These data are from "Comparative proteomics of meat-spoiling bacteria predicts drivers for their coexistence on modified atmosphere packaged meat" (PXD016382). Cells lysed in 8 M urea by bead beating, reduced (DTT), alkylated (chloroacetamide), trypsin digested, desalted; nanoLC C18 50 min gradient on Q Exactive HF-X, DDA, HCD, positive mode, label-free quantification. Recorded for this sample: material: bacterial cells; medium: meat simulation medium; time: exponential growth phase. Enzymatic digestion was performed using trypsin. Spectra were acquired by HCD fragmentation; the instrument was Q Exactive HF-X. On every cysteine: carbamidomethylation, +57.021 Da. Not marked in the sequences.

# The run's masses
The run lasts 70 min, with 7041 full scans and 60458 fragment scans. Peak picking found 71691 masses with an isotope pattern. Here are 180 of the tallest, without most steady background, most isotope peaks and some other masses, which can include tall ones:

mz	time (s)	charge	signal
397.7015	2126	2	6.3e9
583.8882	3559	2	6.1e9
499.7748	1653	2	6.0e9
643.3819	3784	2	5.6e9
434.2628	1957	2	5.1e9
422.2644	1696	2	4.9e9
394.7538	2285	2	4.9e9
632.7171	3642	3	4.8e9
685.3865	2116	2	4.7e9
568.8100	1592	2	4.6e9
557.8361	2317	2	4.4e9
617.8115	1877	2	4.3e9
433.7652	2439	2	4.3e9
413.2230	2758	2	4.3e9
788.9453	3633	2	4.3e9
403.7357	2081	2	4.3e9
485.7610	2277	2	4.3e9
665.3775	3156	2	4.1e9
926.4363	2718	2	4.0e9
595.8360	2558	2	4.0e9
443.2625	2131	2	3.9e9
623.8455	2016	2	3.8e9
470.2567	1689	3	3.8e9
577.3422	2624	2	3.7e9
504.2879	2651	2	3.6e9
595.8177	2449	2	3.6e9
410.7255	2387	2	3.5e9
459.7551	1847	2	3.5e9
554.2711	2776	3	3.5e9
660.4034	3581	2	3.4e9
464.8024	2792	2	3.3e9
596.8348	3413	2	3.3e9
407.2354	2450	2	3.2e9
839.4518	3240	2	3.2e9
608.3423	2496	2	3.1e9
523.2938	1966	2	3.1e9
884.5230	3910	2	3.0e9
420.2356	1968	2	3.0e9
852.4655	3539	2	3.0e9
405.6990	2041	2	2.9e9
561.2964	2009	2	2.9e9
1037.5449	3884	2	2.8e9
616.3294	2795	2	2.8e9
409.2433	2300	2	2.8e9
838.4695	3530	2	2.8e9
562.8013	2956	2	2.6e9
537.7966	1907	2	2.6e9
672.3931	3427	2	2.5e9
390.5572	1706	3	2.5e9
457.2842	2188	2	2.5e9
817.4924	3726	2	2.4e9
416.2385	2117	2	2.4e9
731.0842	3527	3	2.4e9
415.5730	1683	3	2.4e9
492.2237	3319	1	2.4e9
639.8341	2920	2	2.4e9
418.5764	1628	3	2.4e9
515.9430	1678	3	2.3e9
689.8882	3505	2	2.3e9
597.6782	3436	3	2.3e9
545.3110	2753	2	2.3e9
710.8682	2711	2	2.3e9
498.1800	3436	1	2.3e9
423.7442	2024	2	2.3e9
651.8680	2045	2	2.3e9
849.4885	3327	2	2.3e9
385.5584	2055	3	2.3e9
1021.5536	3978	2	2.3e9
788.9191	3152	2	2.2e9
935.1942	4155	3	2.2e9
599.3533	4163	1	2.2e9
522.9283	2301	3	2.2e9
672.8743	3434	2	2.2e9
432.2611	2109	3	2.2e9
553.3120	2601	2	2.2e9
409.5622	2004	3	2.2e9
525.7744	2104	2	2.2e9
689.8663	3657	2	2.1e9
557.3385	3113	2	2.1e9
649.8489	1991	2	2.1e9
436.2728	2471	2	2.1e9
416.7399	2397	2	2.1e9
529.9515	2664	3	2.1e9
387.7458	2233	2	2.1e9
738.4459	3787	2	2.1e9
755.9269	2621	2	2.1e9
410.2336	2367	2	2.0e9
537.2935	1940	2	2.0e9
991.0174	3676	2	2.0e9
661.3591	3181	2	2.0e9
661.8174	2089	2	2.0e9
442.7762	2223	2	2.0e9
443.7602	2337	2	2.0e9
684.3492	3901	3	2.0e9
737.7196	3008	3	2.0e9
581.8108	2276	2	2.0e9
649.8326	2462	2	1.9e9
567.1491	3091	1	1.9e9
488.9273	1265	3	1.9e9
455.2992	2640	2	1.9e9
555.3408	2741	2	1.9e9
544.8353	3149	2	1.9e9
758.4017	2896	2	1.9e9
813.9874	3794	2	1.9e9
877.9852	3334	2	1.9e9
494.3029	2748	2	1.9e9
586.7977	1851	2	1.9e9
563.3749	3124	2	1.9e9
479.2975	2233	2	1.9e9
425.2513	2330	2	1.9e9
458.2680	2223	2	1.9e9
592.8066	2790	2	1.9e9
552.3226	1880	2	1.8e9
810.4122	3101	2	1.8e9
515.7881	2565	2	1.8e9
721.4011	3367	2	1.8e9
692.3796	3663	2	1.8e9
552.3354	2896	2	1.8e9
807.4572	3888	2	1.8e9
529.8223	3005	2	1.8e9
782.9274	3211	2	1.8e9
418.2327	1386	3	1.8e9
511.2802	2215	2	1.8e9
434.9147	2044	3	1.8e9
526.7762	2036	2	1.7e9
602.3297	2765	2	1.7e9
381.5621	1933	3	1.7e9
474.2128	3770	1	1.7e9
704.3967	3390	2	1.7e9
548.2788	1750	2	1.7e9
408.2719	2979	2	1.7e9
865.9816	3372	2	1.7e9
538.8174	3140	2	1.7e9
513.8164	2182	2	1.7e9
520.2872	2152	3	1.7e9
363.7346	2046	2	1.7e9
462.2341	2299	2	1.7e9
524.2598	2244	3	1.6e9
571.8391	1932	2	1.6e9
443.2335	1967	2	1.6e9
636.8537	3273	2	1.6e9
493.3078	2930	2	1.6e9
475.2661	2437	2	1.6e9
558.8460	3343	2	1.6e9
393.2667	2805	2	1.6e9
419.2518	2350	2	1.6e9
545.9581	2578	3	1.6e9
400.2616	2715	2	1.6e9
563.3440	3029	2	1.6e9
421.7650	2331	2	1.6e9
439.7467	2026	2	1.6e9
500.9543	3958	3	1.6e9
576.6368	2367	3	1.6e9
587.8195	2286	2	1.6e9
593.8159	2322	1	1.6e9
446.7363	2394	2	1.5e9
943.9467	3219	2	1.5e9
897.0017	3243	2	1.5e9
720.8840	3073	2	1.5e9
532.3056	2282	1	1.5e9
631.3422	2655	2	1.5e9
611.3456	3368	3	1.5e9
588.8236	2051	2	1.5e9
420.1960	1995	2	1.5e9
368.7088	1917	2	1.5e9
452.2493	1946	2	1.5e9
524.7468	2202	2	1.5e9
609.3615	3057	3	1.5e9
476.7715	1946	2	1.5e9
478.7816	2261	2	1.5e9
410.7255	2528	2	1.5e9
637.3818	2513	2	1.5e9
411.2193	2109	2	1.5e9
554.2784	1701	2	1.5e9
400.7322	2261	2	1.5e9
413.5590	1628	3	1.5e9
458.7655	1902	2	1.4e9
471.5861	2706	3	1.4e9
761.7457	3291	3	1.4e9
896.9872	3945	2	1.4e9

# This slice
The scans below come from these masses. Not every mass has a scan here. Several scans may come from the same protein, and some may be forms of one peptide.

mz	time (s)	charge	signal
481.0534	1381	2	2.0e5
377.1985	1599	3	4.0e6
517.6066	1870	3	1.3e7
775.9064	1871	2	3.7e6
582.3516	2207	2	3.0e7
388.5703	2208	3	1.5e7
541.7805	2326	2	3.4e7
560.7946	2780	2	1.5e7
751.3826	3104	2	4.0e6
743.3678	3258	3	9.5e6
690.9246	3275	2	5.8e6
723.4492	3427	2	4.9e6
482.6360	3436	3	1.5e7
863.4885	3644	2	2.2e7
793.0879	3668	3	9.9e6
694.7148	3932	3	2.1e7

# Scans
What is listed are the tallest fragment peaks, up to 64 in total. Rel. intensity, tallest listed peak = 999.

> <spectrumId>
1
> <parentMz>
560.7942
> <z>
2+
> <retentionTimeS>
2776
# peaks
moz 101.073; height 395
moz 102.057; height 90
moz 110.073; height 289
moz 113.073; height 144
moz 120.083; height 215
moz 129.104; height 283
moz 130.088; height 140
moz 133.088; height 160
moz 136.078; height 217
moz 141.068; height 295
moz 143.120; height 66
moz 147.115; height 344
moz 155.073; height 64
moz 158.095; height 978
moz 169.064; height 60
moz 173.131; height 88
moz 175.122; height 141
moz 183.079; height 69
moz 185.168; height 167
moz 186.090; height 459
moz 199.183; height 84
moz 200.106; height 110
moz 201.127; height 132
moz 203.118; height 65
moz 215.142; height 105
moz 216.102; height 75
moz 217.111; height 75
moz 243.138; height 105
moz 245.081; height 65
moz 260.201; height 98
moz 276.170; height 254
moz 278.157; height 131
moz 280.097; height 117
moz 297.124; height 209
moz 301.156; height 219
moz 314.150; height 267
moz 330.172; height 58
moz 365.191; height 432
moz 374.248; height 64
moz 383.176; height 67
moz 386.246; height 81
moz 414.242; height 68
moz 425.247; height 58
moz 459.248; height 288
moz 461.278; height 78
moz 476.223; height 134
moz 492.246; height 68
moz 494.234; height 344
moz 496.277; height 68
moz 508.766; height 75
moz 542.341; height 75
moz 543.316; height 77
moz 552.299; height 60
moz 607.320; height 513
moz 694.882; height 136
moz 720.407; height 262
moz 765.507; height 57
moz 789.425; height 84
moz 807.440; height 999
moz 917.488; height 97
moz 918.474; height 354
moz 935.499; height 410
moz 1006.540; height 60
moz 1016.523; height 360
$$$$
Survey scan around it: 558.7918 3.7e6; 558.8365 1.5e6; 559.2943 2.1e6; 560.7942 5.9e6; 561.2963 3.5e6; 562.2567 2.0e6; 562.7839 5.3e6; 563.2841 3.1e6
Peptide: NAQSLLESMK
Match probability: 0.99
Competing matches: n/a
Protein: ABC transporter (ATP-binding protein) efflux of cationic peptides bacitracin ABC efflux transporter (yxdL, A0A1D2L950)
Annotation: 101.073 (imm(Q)), 102.057 (imm(E)), 129.104 (y1-H2O), 130.088 (y1-NH3), 147.115 (y1), 158.095 (a2), 169.064 (b2-NH3), 173.131 (int SL-CO), 186.090 (b2), 200.106 (int AQ), 201.127 (int SL), 215.142 (int LE-CO), 216.102 (int QS), 243.138 (int LE), 278.157 (y2), 297.124 (b3-NH3), 314.150 (b3), 330.172 (int LES), 365.191 (y3), 383.176 (b4-H2O), 459.248 (y8-H2O 2+), 476.223 (y4-H2O), 494.234 (y4), 607.320 (y5), 720.407 (y6), 789.425 (y7-H2O), 807.440 (y7), 917.488 (y8-H2O), 918.474 (y8-NH3), 935.499 (y8), 1006.540 (y9)

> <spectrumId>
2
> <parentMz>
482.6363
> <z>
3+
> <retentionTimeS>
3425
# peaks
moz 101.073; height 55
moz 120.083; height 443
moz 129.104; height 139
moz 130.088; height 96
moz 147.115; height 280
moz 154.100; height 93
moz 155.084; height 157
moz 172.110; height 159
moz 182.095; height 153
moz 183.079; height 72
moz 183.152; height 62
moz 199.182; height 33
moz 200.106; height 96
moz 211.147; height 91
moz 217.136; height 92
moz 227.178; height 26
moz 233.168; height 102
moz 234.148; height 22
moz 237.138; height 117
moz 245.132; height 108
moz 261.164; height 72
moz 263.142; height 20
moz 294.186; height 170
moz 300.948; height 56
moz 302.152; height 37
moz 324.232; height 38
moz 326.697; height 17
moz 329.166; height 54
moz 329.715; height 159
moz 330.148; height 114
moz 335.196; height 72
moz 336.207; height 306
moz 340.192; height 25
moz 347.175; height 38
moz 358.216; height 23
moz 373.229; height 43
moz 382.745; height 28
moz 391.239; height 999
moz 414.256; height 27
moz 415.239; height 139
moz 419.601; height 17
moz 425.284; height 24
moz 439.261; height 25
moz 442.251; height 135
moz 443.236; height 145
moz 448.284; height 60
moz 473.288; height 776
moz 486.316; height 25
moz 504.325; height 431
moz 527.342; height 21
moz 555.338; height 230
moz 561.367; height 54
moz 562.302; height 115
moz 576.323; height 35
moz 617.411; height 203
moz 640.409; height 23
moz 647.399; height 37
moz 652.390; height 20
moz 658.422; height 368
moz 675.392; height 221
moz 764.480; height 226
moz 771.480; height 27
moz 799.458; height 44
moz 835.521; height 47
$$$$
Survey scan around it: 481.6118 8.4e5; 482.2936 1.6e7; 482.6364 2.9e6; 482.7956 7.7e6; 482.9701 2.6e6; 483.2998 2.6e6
Peptide: VHVPEILPLLTSK
Match probability: 0.99
Competing matches: n/a
Protein: Ribosomal RNA small subunit methyltransferase E (rsmE, A0A1D2LUY4)
Annotation: 129.104 (y1-H2O), 130.088 (y1-NH3), 147.115 (y1), 217.136 (b4 2+), 234.148 (y2), 237.138 (b2), 324.232 (int ILP), 329.715 (y6 2+), 335.196 (y3), 336.207 (b3), 340.192 (int PEI), 425.284 (int PLLT), 439.261 (int VPEI), 448.284 (y4), 561.367 (y5), 562.302 (b5), 640.409 (y6-H2O), 647.399 (a6), 658.422 (y6), 675.392 (b6)
Probably co-isolated: QAFLLPFK, 2+, precursor 482.29. Ions: 200.106 (b2), 294.186 (y2), 347.175 (b3), 391.239 (y3), 504.325 (y4), 617.411 (y5), 764.480 (y6), 835.521 (y7)

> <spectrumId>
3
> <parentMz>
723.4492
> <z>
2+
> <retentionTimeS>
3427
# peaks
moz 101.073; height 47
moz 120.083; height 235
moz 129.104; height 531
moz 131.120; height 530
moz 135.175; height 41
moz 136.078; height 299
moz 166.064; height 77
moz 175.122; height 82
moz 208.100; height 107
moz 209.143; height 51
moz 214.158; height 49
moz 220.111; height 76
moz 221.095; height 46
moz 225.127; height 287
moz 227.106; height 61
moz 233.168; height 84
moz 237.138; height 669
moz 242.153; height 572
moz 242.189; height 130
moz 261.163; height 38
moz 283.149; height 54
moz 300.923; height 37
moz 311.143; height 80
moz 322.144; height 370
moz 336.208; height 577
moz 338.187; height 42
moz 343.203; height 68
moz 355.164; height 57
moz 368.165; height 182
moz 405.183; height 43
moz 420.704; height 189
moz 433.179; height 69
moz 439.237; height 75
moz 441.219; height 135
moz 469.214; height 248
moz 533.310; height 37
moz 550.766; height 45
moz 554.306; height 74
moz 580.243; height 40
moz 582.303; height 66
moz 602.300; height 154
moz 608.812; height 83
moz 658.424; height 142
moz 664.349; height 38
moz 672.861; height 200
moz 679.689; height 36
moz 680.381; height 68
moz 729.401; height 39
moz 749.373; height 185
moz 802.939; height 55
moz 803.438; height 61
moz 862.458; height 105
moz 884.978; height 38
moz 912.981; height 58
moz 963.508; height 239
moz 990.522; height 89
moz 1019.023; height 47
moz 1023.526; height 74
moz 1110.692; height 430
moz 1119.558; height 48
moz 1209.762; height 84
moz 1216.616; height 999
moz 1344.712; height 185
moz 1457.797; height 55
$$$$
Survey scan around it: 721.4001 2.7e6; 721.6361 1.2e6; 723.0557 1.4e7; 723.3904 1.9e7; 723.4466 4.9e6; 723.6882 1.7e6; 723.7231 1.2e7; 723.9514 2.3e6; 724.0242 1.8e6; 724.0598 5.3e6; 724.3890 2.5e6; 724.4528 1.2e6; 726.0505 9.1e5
The same neutral mass as scan 2, at another charge and at about the same time. Shared peaks include scan 2's b2, b3 and y6.
Peptide: VHVPEILPLLTSK
Match probability: 0.90
Competing matches: n/a
Protein: Ribosomal RNA small subunit methyltransferase E (rsmE, A0A1D2LUY4)
Annotation: 129.104 (y1-H2O), 209.143 (a2), 237.138 (b2), 336.208 (b3), 658.424 (y6), 1110.692 (y10), 1209.762 (y11)

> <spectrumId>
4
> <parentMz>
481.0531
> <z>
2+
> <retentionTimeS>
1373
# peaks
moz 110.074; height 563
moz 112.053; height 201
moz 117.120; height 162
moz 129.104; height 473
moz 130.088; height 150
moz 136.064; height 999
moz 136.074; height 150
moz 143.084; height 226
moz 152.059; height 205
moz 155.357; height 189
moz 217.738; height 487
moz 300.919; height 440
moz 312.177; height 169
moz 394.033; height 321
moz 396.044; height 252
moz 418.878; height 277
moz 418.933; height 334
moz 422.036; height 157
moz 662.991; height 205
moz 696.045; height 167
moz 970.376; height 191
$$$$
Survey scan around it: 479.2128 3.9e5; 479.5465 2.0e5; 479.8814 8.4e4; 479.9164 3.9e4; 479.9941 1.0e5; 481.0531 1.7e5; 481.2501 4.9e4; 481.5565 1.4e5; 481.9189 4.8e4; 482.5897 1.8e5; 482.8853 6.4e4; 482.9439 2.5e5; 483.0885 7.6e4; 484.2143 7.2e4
Peptide: no reliable match

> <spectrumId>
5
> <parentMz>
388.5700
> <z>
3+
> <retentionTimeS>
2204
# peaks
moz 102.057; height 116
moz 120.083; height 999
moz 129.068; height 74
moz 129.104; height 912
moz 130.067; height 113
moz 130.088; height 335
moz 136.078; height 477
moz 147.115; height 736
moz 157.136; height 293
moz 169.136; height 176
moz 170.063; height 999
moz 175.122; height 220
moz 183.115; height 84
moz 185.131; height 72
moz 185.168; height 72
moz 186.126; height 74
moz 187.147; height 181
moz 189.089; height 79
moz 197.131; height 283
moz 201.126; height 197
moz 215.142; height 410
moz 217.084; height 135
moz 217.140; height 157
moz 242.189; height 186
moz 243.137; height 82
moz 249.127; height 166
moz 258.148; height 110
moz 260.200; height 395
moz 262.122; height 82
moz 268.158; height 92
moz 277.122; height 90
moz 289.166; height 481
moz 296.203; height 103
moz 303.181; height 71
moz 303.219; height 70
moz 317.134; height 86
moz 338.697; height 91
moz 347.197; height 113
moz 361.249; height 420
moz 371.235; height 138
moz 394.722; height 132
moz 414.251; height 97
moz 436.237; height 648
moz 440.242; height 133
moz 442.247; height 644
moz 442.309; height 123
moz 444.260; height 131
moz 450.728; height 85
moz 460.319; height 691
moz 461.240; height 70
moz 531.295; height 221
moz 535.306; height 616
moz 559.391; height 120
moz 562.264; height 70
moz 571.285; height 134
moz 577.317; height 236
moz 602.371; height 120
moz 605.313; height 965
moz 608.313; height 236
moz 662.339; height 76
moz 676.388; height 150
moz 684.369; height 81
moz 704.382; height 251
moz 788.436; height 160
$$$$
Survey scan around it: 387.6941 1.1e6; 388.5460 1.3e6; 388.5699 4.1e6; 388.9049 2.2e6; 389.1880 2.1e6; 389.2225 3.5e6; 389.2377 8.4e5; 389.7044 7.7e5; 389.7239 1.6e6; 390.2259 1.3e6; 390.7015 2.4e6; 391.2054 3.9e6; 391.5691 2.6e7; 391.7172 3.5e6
Peptide: VRGEYVVTIK
Match probability: 0.99
Competing matches: n/a
Protein: Aspartate--tRNA ligase (aspS, A0A1D2K775)
Annotation: 102.057 (imm(E)), 120.083 (b2-NH3 2+), 129.104 (y1-H2O), 130.088 (y1-NH3), 136.078 (imm(Y)), 147.115 (y1), 242.189 (y2-H2O), 260.200 (y2), 361.249 (y3), 414.251 (a4), 442.247 (b4), 442.309 (y4-H2O), 460.319 (y4), 559.391 (y5), 577.317 (a5), 605.313 (b5), 676.388 (a6), 704.382 (b6)

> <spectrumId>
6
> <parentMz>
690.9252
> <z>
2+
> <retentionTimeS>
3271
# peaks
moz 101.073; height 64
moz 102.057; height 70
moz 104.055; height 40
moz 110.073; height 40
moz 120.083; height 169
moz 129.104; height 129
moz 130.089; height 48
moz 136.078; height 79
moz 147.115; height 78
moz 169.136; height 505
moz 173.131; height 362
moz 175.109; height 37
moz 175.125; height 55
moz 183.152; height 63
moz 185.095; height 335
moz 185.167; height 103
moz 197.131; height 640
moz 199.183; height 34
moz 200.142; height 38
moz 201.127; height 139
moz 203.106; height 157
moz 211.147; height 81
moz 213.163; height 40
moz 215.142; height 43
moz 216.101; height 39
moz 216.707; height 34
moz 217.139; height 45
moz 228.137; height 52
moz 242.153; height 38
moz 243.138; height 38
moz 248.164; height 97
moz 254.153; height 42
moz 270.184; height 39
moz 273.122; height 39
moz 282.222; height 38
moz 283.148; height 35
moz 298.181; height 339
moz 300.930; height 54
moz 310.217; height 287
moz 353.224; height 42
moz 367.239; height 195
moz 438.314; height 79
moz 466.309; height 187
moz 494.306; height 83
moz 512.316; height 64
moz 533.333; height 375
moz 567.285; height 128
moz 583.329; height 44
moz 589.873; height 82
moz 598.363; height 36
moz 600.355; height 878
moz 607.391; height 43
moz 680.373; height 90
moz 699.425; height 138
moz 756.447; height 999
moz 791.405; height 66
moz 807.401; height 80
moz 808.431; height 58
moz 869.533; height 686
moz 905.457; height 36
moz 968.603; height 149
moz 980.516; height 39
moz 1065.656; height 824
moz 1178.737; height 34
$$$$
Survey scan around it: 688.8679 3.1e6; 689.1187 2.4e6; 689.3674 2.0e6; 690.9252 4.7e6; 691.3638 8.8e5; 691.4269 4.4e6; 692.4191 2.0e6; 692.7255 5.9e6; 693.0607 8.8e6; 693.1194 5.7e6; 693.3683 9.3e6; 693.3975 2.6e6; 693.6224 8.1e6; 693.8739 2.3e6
Peptide: TTLPVIGVPIQSR
Match probability: 0.99
Competing matches: n/a
Protein: N5-carboxyaminoimidazole ribonucleotide mutase (purE, A0A1D2M095)
Annotation: 101.073 (imm(Q)), 169.136 (int PV-CO), 175.109 (a2), 183.152 (int LP-CO), 185.095 (b2-H2O), 185.167 (int VI-CO), 197.131 (int PV), 203.106 (b2), 211.147 (int LP), 213.163 (int VI), 215.142 (int TL), 216.101 (int QS), 242.153 (int IQ), 254.153 (int GVP), 270.184 (int VIG), 298.181 (b3-H2O), 310.217 (int LPV), 367.239 (int PVIG), 466.309 (int PVIGV), 494.306 (b5-H2O), 512.316 (b5), 533.333 (y10 2+), 583.329 (y5-NH3), 589.873 (y11 2+), 600.355 (y5), 607.391 (b6-H2O), 699.425 (y6), 756.447 (y7), 869.533 (y8), 968.603 (y9), 1065.656 (y10), 1178.737 (y11)

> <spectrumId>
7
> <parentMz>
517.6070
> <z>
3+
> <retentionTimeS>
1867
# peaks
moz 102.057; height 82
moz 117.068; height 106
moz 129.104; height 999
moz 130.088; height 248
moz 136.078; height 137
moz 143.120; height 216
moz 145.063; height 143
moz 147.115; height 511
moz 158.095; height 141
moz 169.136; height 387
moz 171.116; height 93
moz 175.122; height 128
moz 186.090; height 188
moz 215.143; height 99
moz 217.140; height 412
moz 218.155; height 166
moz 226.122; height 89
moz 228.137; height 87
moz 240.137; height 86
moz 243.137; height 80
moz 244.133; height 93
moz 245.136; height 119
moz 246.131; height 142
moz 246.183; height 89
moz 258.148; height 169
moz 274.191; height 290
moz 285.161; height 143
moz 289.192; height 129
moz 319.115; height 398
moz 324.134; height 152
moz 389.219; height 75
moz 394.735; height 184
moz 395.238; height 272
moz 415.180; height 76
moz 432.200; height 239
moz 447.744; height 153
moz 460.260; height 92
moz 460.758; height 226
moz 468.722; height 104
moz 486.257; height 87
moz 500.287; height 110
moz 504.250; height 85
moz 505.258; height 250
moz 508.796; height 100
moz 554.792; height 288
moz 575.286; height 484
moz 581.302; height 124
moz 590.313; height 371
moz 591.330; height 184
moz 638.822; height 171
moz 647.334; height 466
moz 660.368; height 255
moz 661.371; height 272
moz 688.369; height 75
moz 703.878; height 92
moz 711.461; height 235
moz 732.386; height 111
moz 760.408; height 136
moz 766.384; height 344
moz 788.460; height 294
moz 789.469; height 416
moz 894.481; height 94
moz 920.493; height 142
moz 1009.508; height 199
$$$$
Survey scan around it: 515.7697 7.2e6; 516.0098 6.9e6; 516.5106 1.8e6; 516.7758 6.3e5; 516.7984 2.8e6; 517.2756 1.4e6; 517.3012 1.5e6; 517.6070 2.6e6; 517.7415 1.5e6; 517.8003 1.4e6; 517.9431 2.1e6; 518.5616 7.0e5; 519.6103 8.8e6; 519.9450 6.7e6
Peptide: SGLNAVDKGQYEAAK
Match probability: 0.99
Competing matches: n/a
Protein: Amino acid ABC transporter permease (artQ, A0A1D2KYQ7)
Annotation: 102.057 (imm(E)), 117.068 (a2), 129.104 (y1-H2O), 130.088 (y1-NH3), 136.078 (imm(Y)), 145.063 (b2), 147.115 (y1), 218.155 (y2), 240.137 (b3-H2O), 258.148 (b3), 285.161 (int GLN), 289.192 (y3), 447.744 (y8 2+), 505.258 (y9 2+), 554.792 (y10 2+), 581.302 (y5), 590.313 (y11 2+), 638.822 (y12-NH3 2+), 647.334 (y12 2+), 703.878 (y13 2+), 732.386 (y14 2+), 766.384 (y7), 894.481 (y8), 1009.508 (y9)

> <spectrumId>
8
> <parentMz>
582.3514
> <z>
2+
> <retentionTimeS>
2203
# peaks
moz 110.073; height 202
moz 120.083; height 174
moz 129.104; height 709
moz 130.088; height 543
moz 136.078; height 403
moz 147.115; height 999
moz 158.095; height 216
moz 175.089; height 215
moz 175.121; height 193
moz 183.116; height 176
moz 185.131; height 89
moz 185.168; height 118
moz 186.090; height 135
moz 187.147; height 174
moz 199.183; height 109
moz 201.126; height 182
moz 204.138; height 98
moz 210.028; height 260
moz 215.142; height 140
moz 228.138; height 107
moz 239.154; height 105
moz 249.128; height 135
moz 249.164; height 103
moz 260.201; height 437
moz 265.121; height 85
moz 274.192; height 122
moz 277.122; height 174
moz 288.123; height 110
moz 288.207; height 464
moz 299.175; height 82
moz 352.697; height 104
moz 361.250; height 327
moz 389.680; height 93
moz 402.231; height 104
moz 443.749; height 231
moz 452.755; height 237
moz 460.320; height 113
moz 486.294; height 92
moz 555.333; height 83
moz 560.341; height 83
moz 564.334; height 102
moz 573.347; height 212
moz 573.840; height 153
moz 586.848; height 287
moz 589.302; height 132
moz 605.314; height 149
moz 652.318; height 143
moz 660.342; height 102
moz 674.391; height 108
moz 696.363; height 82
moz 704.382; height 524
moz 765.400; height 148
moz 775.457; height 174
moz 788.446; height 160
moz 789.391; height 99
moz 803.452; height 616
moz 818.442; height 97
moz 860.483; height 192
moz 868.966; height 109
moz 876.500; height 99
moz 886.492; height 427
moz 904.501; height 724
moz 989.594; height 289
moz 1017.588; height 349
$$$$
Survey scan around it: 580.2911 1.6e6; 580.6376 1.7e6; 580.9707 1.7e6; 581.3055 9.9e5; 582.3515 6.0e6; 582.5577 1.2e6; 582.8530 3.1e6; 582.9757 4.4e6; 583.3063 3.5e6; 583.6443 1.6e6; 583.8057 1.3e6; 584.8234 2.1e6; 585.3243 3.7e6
The same neutral mass as scan 5, in a different charge state and at about the same time. Recurring here: that scan's b5, b6, y1, y2, y3 and y4.
Peptide: VRGEYVVTIK
Match probability: 0.99
Competing matches: n/a
Protein: Aspartate--tRNA ligase (aspS, A0A1D2K775)
Annotation: 129.104 (y1-H2O), 130.088 (y1-NH3), 136.078 (imm(Y)), 147.115 (y1), 183.116 (int VT-H2O), 187.147 (int TI-CO), 201.126 (int VT), 215.142 (int TI), 239.154 (b2-NH3), 260.201 (y2), 352.697 (b6 2+), 361.250 (y3), 402.231 (b7 2+), 443.749 (b8-H2O 2+), 452.755 (b8 2+), 460.320 (y4), 573.347 (p-H2O 2+), 573.840 (p-NH3 2+), 605.314 (b5), 704.382 (b6), 775.457 (a7), 803.452 (b7), 886.492 (b8-H2O), 904.501 (b8), 989.594 (a9), 1017.588 (b9)

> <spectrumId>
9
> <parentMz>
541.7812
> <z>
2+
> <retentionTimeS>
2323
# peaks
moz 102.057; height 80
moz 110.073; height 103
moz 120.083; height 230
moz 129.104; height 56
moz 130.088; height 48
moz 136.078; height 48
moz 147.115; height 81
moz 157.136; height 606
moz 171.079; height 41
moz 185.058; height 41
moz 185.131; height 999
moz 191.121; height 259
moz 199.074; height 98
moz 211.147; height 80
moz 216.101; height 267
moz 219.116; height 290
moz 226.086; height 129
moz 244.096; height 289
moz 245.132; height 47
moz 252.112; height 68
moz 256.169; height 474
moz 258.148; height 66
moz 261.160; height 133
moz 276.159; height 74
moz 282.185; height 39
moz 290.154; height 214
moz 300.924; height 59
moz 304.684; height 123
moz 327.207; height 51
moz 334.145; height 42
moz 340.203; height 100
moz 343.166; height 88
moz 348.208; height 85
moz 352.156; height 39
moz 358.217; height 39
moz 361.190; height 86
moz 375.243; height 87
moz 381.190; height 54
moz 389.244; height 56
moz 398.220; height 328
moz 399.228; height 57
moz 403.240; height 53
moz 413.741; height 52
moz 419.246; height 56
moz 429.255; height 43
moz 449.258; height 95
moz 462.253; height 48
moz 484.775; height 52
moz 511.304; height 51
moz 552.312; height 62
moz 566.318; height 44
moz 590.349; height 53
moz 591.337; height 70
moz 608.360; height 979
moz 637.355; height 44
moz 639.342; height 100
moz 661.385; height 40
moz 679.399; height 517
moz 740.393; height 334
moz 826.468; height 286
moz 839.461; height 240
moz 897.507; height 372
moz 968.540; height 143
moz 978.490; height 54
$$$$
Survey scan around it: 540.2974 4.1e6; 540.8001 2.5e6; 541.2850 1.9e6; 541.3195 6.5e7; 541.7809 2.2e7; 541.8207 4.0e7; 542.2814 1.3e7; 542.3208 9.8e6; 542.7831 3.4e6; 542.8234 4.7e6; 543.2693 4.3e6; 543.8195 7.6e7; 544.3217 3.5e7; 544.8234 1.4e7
Peptide: NEVTSYIEK
Match probability: 0.99
Competing matches: n/a
Protein: Ribosomal RNA small subunit methyltransferase E (rsmE, A0A1D2LUY4)
Annotation: 102.057 (imm(E)), 129.104 (y1-H2O), 130.088 (y1-NH3), 136.078 (imm(Y)), 147.115 (y1), 216.101 (a2), 226.086 (b2-H2O), 244.096 (b2), 258.148 (y2-H2O), 276.159 (y2), 343.166 (b3), 389.244 (y3), 552.312 (y4), 639.342 (y5), 740.393 (y6), 839.461 (y7)
Probably co-isolated: LAAFAPLHNK, 2+, precursor 541.32. Ions: 185.131 (b2), 256.169 (b3), 261.160 (y2), 398.220 (y3), 403.240 (b4), 511.304 (y4), 608.360 (y5), 679.399 (y6), 826.468 (y7), 897.507 (y8), 968.540 (y9)

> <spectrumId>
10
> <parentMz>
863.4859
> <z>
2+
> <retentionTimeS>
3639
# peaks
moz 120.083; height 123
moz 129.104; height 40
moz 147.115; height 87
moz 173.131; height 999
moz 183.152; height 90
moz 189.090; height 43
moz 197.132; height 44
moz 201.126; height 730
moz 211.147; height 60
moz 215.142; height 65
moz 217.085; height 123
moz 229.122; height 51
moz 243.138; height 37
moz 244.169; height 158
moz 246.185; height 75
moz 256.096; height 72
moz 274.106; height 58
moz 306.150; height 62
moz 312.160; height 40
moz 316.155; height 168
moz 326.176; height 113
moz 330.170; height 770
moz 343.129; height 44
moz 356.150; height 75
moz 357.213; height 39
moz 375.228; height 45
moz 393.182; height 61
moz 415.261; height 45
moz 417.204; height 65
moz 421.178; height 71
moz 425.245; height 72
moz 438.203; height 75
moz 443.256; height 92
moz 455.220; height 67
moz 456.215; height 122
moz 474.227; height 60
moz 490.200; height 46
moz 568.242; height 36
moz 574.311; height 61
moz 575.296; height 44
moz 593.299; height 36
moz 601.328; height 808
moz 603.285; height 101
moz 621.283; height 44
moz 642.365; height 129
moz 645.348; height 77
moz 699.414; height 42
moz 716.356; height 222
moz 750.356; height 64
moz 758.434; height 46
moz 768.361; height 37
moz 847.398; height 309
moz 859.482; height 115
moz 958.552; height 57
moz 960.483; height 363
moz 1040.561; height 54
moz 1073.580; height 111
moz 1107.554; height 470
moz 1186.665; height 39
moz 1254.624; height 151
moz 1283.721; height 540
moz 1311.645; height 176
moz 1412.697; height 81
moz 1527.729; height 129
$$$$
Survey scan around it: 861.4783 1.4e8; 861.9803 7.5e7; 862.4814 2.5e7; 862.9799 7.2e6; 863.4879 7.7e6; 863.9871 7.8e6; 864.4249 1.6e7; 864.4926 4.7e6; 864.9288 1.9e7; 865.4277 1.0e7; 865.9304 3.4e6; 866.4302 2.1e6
Peptide: TVELPIDVTLACGLPK
Match probability: 0.99
Competing matches: n/a
Protein: Ribosomal RNA small subunit methyltransferase E (rsmE, A0A1D2LUY4)
Annotation: 129.104 (y1-H2O), 147.115 (y1), 173.131 (a2), 183.152 (int LP-CO), 197.132 (int TL-H2O), 201.126 (b2), 211.147 (int LP), 215.142 (int TL), 229.122 (int VE), 243.138 (int EL), 244.169 (y2), 312.160 (b3-H2O), 326.176 (int PID), 330.170 (b3), 415.261 (a4), 425.245 (b4-H2O), 443.256 (b4), 574.311 (y5), 642.365 (y12 2+), 645.348 (y6), 758.434 (y7), 859.482 (y8), 958.552 (y9), 1073.580 (y10), 1186.665 (y11), 1283.721 (y12)
Probably co-isolated: SIDTGFFLMDPEEVK, 2+, precursor 864.43. Ions: 246.185 (y2), 316.155 (b3), 375.228 (y3), 417.204 (b4), 474.227 (b5), 601.328 (y5), 716.356 (y6), 847.398 (y7), 960.483 (y8), 1107.554 (y9), 1254.624 (y10), 1311.645 (y11), 1412.697 (y12), 1527.729 (y13)

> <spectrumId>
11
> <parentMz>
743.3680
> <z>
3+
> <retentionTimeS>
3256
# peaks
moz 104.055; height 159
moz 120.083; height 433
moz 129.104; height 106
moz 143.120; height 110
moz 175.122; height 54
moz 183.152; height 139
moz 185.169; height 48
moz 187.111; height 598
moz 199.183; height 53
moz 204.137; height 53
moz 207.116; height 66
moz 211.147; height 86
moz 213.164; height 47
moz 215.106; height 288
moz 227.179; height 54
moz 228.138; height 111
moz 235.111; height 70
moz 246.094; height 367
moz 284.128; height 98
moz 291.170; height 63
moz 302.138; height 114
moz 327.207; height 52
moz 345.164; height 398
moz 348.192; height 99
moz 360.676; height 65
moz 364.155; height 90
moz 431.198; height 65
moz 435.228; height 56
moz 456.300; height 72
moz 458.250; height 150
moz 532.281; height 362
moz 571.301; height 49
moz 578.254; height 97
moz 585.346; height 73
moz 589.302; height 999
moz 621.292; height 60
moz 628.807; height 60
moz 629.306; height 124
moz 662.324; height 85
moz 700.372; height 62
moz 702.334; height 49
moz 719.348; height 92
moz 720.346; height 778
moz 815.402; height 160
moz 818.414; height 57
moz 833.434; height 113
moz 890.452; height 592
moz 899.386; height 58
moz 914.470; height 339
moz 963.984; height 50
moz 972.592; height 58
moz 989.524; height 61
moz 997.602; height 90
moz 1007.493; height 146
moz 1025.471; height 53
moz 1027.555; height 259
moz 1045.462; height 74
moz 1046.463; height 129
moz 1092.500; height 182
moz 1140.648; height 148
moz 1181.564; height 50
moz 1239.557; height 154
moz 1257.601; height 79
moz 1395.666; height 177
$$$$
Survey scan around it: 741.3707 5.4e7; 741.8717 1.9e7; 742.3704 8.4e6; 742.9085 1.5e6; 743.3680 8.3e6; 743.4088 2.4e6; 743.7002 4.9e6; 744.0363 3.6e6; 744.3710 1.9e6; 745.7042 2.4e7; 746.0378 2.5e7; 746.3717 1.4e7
Peptide: DVSFEVDKGDFVGIMGPSGSGK
Match probability: 0.99
Competing matches: n/a
Protein: ABC transporter (ATP-binding protein) efflux of cationic peptides bacitracin ABC efflux transporter (yxdL, A0A1D2L950)
Annotation: 104.055 (imm(M)), 120.083 (imm(F)), 129.104 (y1-H2O), 187.111 (a2), 204.137 (y2), 207.116 (int SF-CO), 215.106 (b2), 235.111 (int SF), 284.128 (b3-H2O), 291.170 (y3), 302.138 (b3), 348.192 (y4), 360.676 (y8 2+), 364.155 (int SFE), 431.198 (b4-H2O), 435.228 (y5), 532.281 (y6), 578.254 (b5), 589.302 (y7), 702.334 (y8-H2O), 720.346 (y8), 833.434 (y9), 890.452 (y10), 963.984 (y19 2+), 989.524 (y11), 1007.493 (y20 2+), 1092.500 (b10), 1239.557 (b11), 1395.666 (b13)

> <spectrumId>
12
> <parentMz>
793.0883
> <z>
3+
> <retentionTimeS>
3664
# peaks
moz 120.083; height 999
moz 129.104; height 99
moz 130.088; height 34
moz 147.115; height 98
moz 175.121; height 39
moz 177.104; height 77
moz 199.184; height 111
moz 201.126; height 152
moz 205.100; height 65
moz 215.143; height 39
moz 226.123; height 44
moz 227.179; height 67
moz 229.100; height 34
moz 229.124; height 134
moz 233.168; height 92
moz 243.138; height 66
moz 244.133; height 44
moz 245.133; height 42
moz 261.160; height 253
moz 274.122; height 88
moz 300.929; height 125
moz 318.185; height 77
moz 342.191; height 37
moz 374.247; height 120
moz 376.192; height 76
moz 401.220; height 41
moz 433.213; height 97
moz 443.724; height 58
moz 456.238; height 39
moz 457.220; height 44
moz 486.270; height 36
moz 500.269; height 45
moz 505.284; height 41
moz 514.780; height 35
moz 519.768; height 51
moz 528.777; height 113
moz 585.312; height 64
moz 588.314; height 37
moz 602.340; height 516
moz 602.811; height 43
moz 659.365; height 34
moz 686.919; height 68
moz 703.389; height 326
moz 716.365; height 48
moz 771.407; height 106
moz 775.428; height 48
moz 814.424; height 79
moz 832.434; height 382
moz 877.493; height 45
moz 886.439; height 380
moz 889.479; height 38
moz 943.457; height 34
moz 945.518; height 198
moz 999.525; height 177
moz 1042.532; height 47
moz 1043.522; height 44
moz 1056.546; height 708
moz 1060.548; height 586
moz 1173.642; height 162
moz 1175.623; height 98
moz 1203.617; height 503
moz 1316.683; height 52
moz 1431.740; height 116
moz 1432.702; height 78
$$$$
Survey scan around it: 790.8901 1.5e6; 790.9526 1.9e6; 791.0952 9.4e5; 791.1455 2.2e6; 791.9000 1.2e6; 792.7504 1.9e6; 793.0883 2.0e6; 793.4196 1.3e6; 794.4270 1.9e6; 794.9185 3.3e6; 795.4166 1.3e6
Peptide: AVRDTLDDLGFIDIETPMLNK as its M+1 isotope
Match probability: 0.99
Competing matches: n/a
Protein: Aspartate--tRNA ligase (aspS, A0A1D2K775)
Annotation: 120.083 (imm(F)), 129.104 (y1-H2O), 130.088 (y1-NH3), 147.115 (y1), 177.104 (int GF-CO), 205.100 (int GF), 215.143 (int TL), 243.138 (int IE), 244.133 (y2-NH3), 245.133 (int ML), 261.160 (y2), 318.185 (int LGF), 342.191 (int PML), 374.247 (y3), 376.192 (int FID), 433.213 (int DLGF), 443.724 (b8 2+), 486.270 (int RDTL), 500.269 (b9 2+), 505.284 (y4), 519.768 (b10-H2O 2+), 528.777 (b10 2+), 585.312 (y5-NH3), 602.340 (y5), 703.389 (y6), 716.365 (b13 2+), 771.407 (b7), 814.424 (y7-H2O), 832.434 (y7), 886.439 (b8), 945.518 (y8), 999.525 (b9), 1042.532 (y9-H2O), 1043.522 (y9-NH3), 1056.546 (b10), 1060.548 (y9), 1173.642 (y10), 1175.623 (a11), 1203.617 (b11), 1431.740 (b13)

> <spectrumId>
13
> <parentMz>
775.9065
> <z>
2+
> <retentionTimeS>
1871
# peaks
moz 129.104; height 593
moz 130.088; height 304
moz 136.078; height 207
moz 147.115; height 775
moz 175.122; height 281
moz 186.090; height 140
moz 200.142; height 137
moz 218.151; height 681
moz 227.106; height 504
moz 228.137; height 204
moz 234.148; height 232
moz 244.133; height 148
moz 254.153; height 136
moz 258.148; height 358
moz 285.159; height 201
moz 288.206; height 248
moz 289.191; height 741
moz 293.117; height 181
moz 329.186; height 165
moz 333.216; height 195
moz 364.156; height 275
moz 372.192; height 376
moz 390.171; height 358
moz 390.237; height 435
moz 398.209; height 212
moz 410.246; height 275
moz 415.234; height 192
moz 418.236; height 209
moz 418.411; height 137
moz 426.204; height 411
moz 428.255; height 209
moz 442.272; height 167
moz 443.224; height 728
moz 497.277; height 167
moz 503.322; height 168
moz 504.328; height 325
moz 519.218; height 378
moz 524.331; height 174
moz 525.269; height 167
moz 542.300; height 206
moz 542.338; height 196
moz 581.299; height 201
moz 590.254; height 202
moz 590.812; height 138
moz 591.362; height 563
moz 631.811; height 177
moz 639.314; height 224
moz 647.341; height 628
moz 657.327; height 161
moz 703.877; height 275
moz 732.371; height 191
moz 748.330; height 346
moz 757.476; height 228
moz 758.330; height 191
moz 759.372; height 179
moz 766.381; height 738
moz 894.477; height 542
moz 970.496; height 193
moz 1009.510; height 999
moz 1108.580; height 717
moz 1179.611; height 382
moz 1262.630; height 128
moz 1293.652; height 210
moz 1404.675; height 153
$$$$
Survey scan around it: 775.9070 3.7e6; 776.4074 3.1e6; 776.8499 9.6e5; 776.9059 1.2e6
Same neutral mass as scan 7, in a different charge state and at about the same time. Recurring here: that scan's y2, y3, y5, y7, y8, y9, y12 2+ and y13 2+.
Peptide: SGLNAVDKGQYEAAK
Match probability: 0.99
Competing matches: n/a
Protein: Amino acid ABC transporter permease (artQ, A0A1D2KYQ7)
Annotation: 129.104 (y1-H2O), 130.088 (y1-NH3), 136.078 (imm(Y)), 147.115 (y1), 186.090 (int NA), 200.142 (y2-H2O), 218.151 (y2), 228.137 (int LN), 244.133 (int DK), 258.148 (b3), 285.159 (int GLN), 289.191 (y3), 293.117 (int YE), 364.156 (int YEA), 372.192 (b4), 415.234 (a5), 418.236 (y4), 426.204 (b5-NH3), 443.224 (b5), 525.269 (b6-NH3), 542.300 (b6), 581.299 (y5), 631.811 (b12 2+), 639.314 (b7-H2O), 647.341 (y12 2+), 657.327 (b7), 703.877 (y13 2+), 766.381 (y7), 894.477 (y8), 970.496 (b10), 1009.510 (y9), 1108.580 (y10), 1179.611 (y11), 1262.630 (b12), 1293.652 (y12), 1404.675 (b14)

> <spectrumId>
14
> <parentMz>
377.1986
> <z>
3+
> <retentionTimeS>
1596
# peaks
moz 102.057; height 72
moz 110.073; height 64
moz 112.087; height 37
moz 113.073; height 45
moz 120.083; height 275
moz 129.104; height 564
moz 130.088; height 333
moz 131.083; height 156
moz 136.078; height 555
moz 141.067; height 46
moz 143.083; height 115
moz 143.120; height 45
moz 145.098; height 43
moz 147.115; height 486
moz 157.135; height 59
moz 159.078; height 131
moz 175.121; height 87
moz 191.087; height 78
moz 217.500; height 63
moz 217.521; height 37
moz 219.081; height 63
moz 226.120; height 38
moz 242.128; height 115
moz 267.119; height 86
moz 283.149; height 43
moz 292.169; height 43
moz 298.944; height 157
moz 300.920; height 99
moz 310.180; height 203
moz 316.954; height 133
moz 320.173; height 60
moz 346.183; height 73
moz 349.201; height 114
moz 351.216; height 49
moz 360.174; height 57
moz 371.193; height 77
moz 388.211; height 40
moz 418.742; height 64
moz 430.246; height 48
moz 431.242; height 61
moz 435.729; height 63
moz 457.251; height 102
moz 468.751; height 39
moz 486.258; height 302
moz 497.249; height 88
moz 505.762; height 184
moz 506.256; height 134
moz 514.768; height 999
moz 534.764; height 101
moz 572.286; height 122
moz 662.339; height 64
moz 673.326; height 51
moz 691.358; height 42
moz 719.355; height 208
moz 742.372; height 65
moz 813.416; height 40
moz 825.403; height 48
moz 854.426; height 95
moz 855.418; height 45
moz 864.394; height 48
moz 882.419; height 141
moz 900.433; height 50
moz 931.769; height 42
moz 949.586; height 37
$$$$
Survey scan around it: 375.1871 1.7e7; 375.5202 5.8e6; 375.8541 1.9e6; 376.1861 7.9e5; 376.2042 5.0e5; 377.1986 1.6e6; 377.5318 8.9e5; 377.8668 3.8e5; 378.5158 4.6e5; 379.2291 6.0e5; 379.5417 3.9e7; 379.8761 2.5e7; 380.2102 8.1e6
Peptide: TGTRQEFYK
Match probability: 0.99
Competing matches: n/a
Protein: ABC transporter (ATP-binding protein) efflux of cationic peptides bacitracin ABC efflux transporter (yxdL, A0A1D2L950)
Annotation: 102.057 (imm(E)), 112.087 (imm(R-NH3)), 120.083 (imm(F)), 129.104 (y1-H2O), 130.088 (y1-NH3), 131.083 (a2), 136.078 (imm(Y)), 141.067 (b2-H2O), 147.115 (y1), 159.078 (b2), 292.169 (y2-H2O), 310.180 (y2), 371.193 (p-H2O 3+), 435.729 (y6 2+), 457.251 (y3), 486.258 (y7 2+), 505.762 (y8-H2O 2+), 506.256 (y8-NH3 2+), 514.768 (y8 2+)

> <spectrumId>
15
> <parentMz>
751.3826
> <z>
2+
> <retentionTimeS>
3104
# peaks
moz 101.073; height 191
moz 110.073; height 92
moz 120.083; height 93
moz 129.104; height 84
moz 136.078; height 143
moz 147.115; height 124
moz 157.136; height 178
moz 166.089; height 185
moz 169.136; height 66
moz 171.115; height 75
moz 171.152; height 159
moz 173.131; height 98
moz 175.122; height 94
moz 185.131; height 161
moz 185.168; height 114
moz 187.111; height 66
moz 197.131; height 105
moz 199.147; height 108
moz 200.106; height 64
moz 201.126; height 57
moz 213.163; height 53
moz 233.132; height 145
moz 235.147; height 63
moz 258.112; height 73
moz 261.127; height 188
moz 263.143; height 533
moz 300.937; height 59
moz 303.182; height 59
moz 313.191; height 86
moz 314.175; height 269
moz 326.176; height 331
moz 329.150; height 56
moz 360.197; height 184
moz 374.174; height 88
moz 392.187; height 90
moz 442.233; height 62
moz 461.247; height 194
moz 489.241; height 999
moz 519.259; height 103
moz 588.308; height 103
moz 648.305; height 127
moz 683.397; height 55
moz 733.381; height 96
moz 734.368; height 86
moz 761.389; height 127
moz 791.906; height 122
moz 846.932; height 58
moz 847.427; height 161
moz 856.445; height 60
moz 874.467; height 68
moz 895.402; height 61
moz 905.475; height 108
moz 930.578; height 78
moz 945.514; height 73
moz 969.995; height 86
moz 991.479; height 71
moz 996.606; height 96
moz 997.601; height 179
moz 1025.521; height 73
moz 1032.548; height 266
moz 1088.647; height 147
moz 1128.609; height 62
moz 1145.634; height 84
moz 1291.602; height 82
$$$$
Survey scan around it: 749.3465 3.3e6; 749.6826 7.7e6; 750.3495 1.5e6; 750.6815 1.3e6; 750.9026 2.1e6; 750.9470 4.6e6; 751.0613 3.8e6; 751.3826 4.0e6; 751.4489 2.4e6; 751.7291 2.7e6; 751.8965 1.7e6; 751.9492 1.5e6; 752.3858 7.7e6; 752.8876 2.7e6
Peptide: no peptide assigned

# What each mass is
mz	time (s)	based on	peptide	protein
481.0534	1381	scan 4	not assigned	-
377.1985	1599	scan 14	TGTRQEFYK	yxdL
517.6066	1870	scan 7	SGLNAVDKGQYEAAK	artQ
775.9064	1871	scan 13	SGLNAVDKGQYEAAK	artQ
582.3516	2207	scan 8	VRGEYVVTIK	aspS
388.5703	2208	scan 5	VRGEYVVTIK	aspS
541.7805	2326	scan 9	NEVTSYIEK	rsmE
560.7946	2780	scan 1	NAQSLLESMK	yxdL
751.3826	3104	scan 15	not assigned	-
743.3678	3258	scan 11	DVSFEVDKGDFVGIMGPSGSGK	yxdL
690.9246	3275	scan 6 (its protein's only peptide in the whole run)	TTLPVIGVPIQSR	purE (rests on one peptide)
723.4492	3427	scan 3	VHVPEILPLLTSK	rsmE
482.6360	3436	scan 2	VHVPEILPLLTSK	rsmE
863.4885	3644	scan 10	TVELPIDVTLACGLPK	rsmE
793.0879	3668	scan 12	AVRDTLDDLGFIDIETPMLNK as its M+1 isotope	aspS
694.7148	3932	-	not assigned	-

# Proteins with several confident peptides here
- Scans 1, 11 and 14: 3 peptides of ABC transporter (ATP-binding protein) efflux of cationic peptides bacitracin ABC efflux transporter (yxdL, A0A1D2L950). These scans cover residues 28-49, 181-190 and 231-239 of its 252 residues.
- Scans 2, 3, 9 and 10: 3 peptides of Ribosomal RNA small subunit methyltransferase E (rsmE, A0A1D2LUY4). These scans cover residues 71-86, 143-155 and 209-217 of its 248 residues.
- Scans 5, 8 and 12: 2 peptides of Aspartate--tRNA ligase (aspS, A0A1D2K775). These scans cover residues 66-75 and 152-172 of its 590 residues.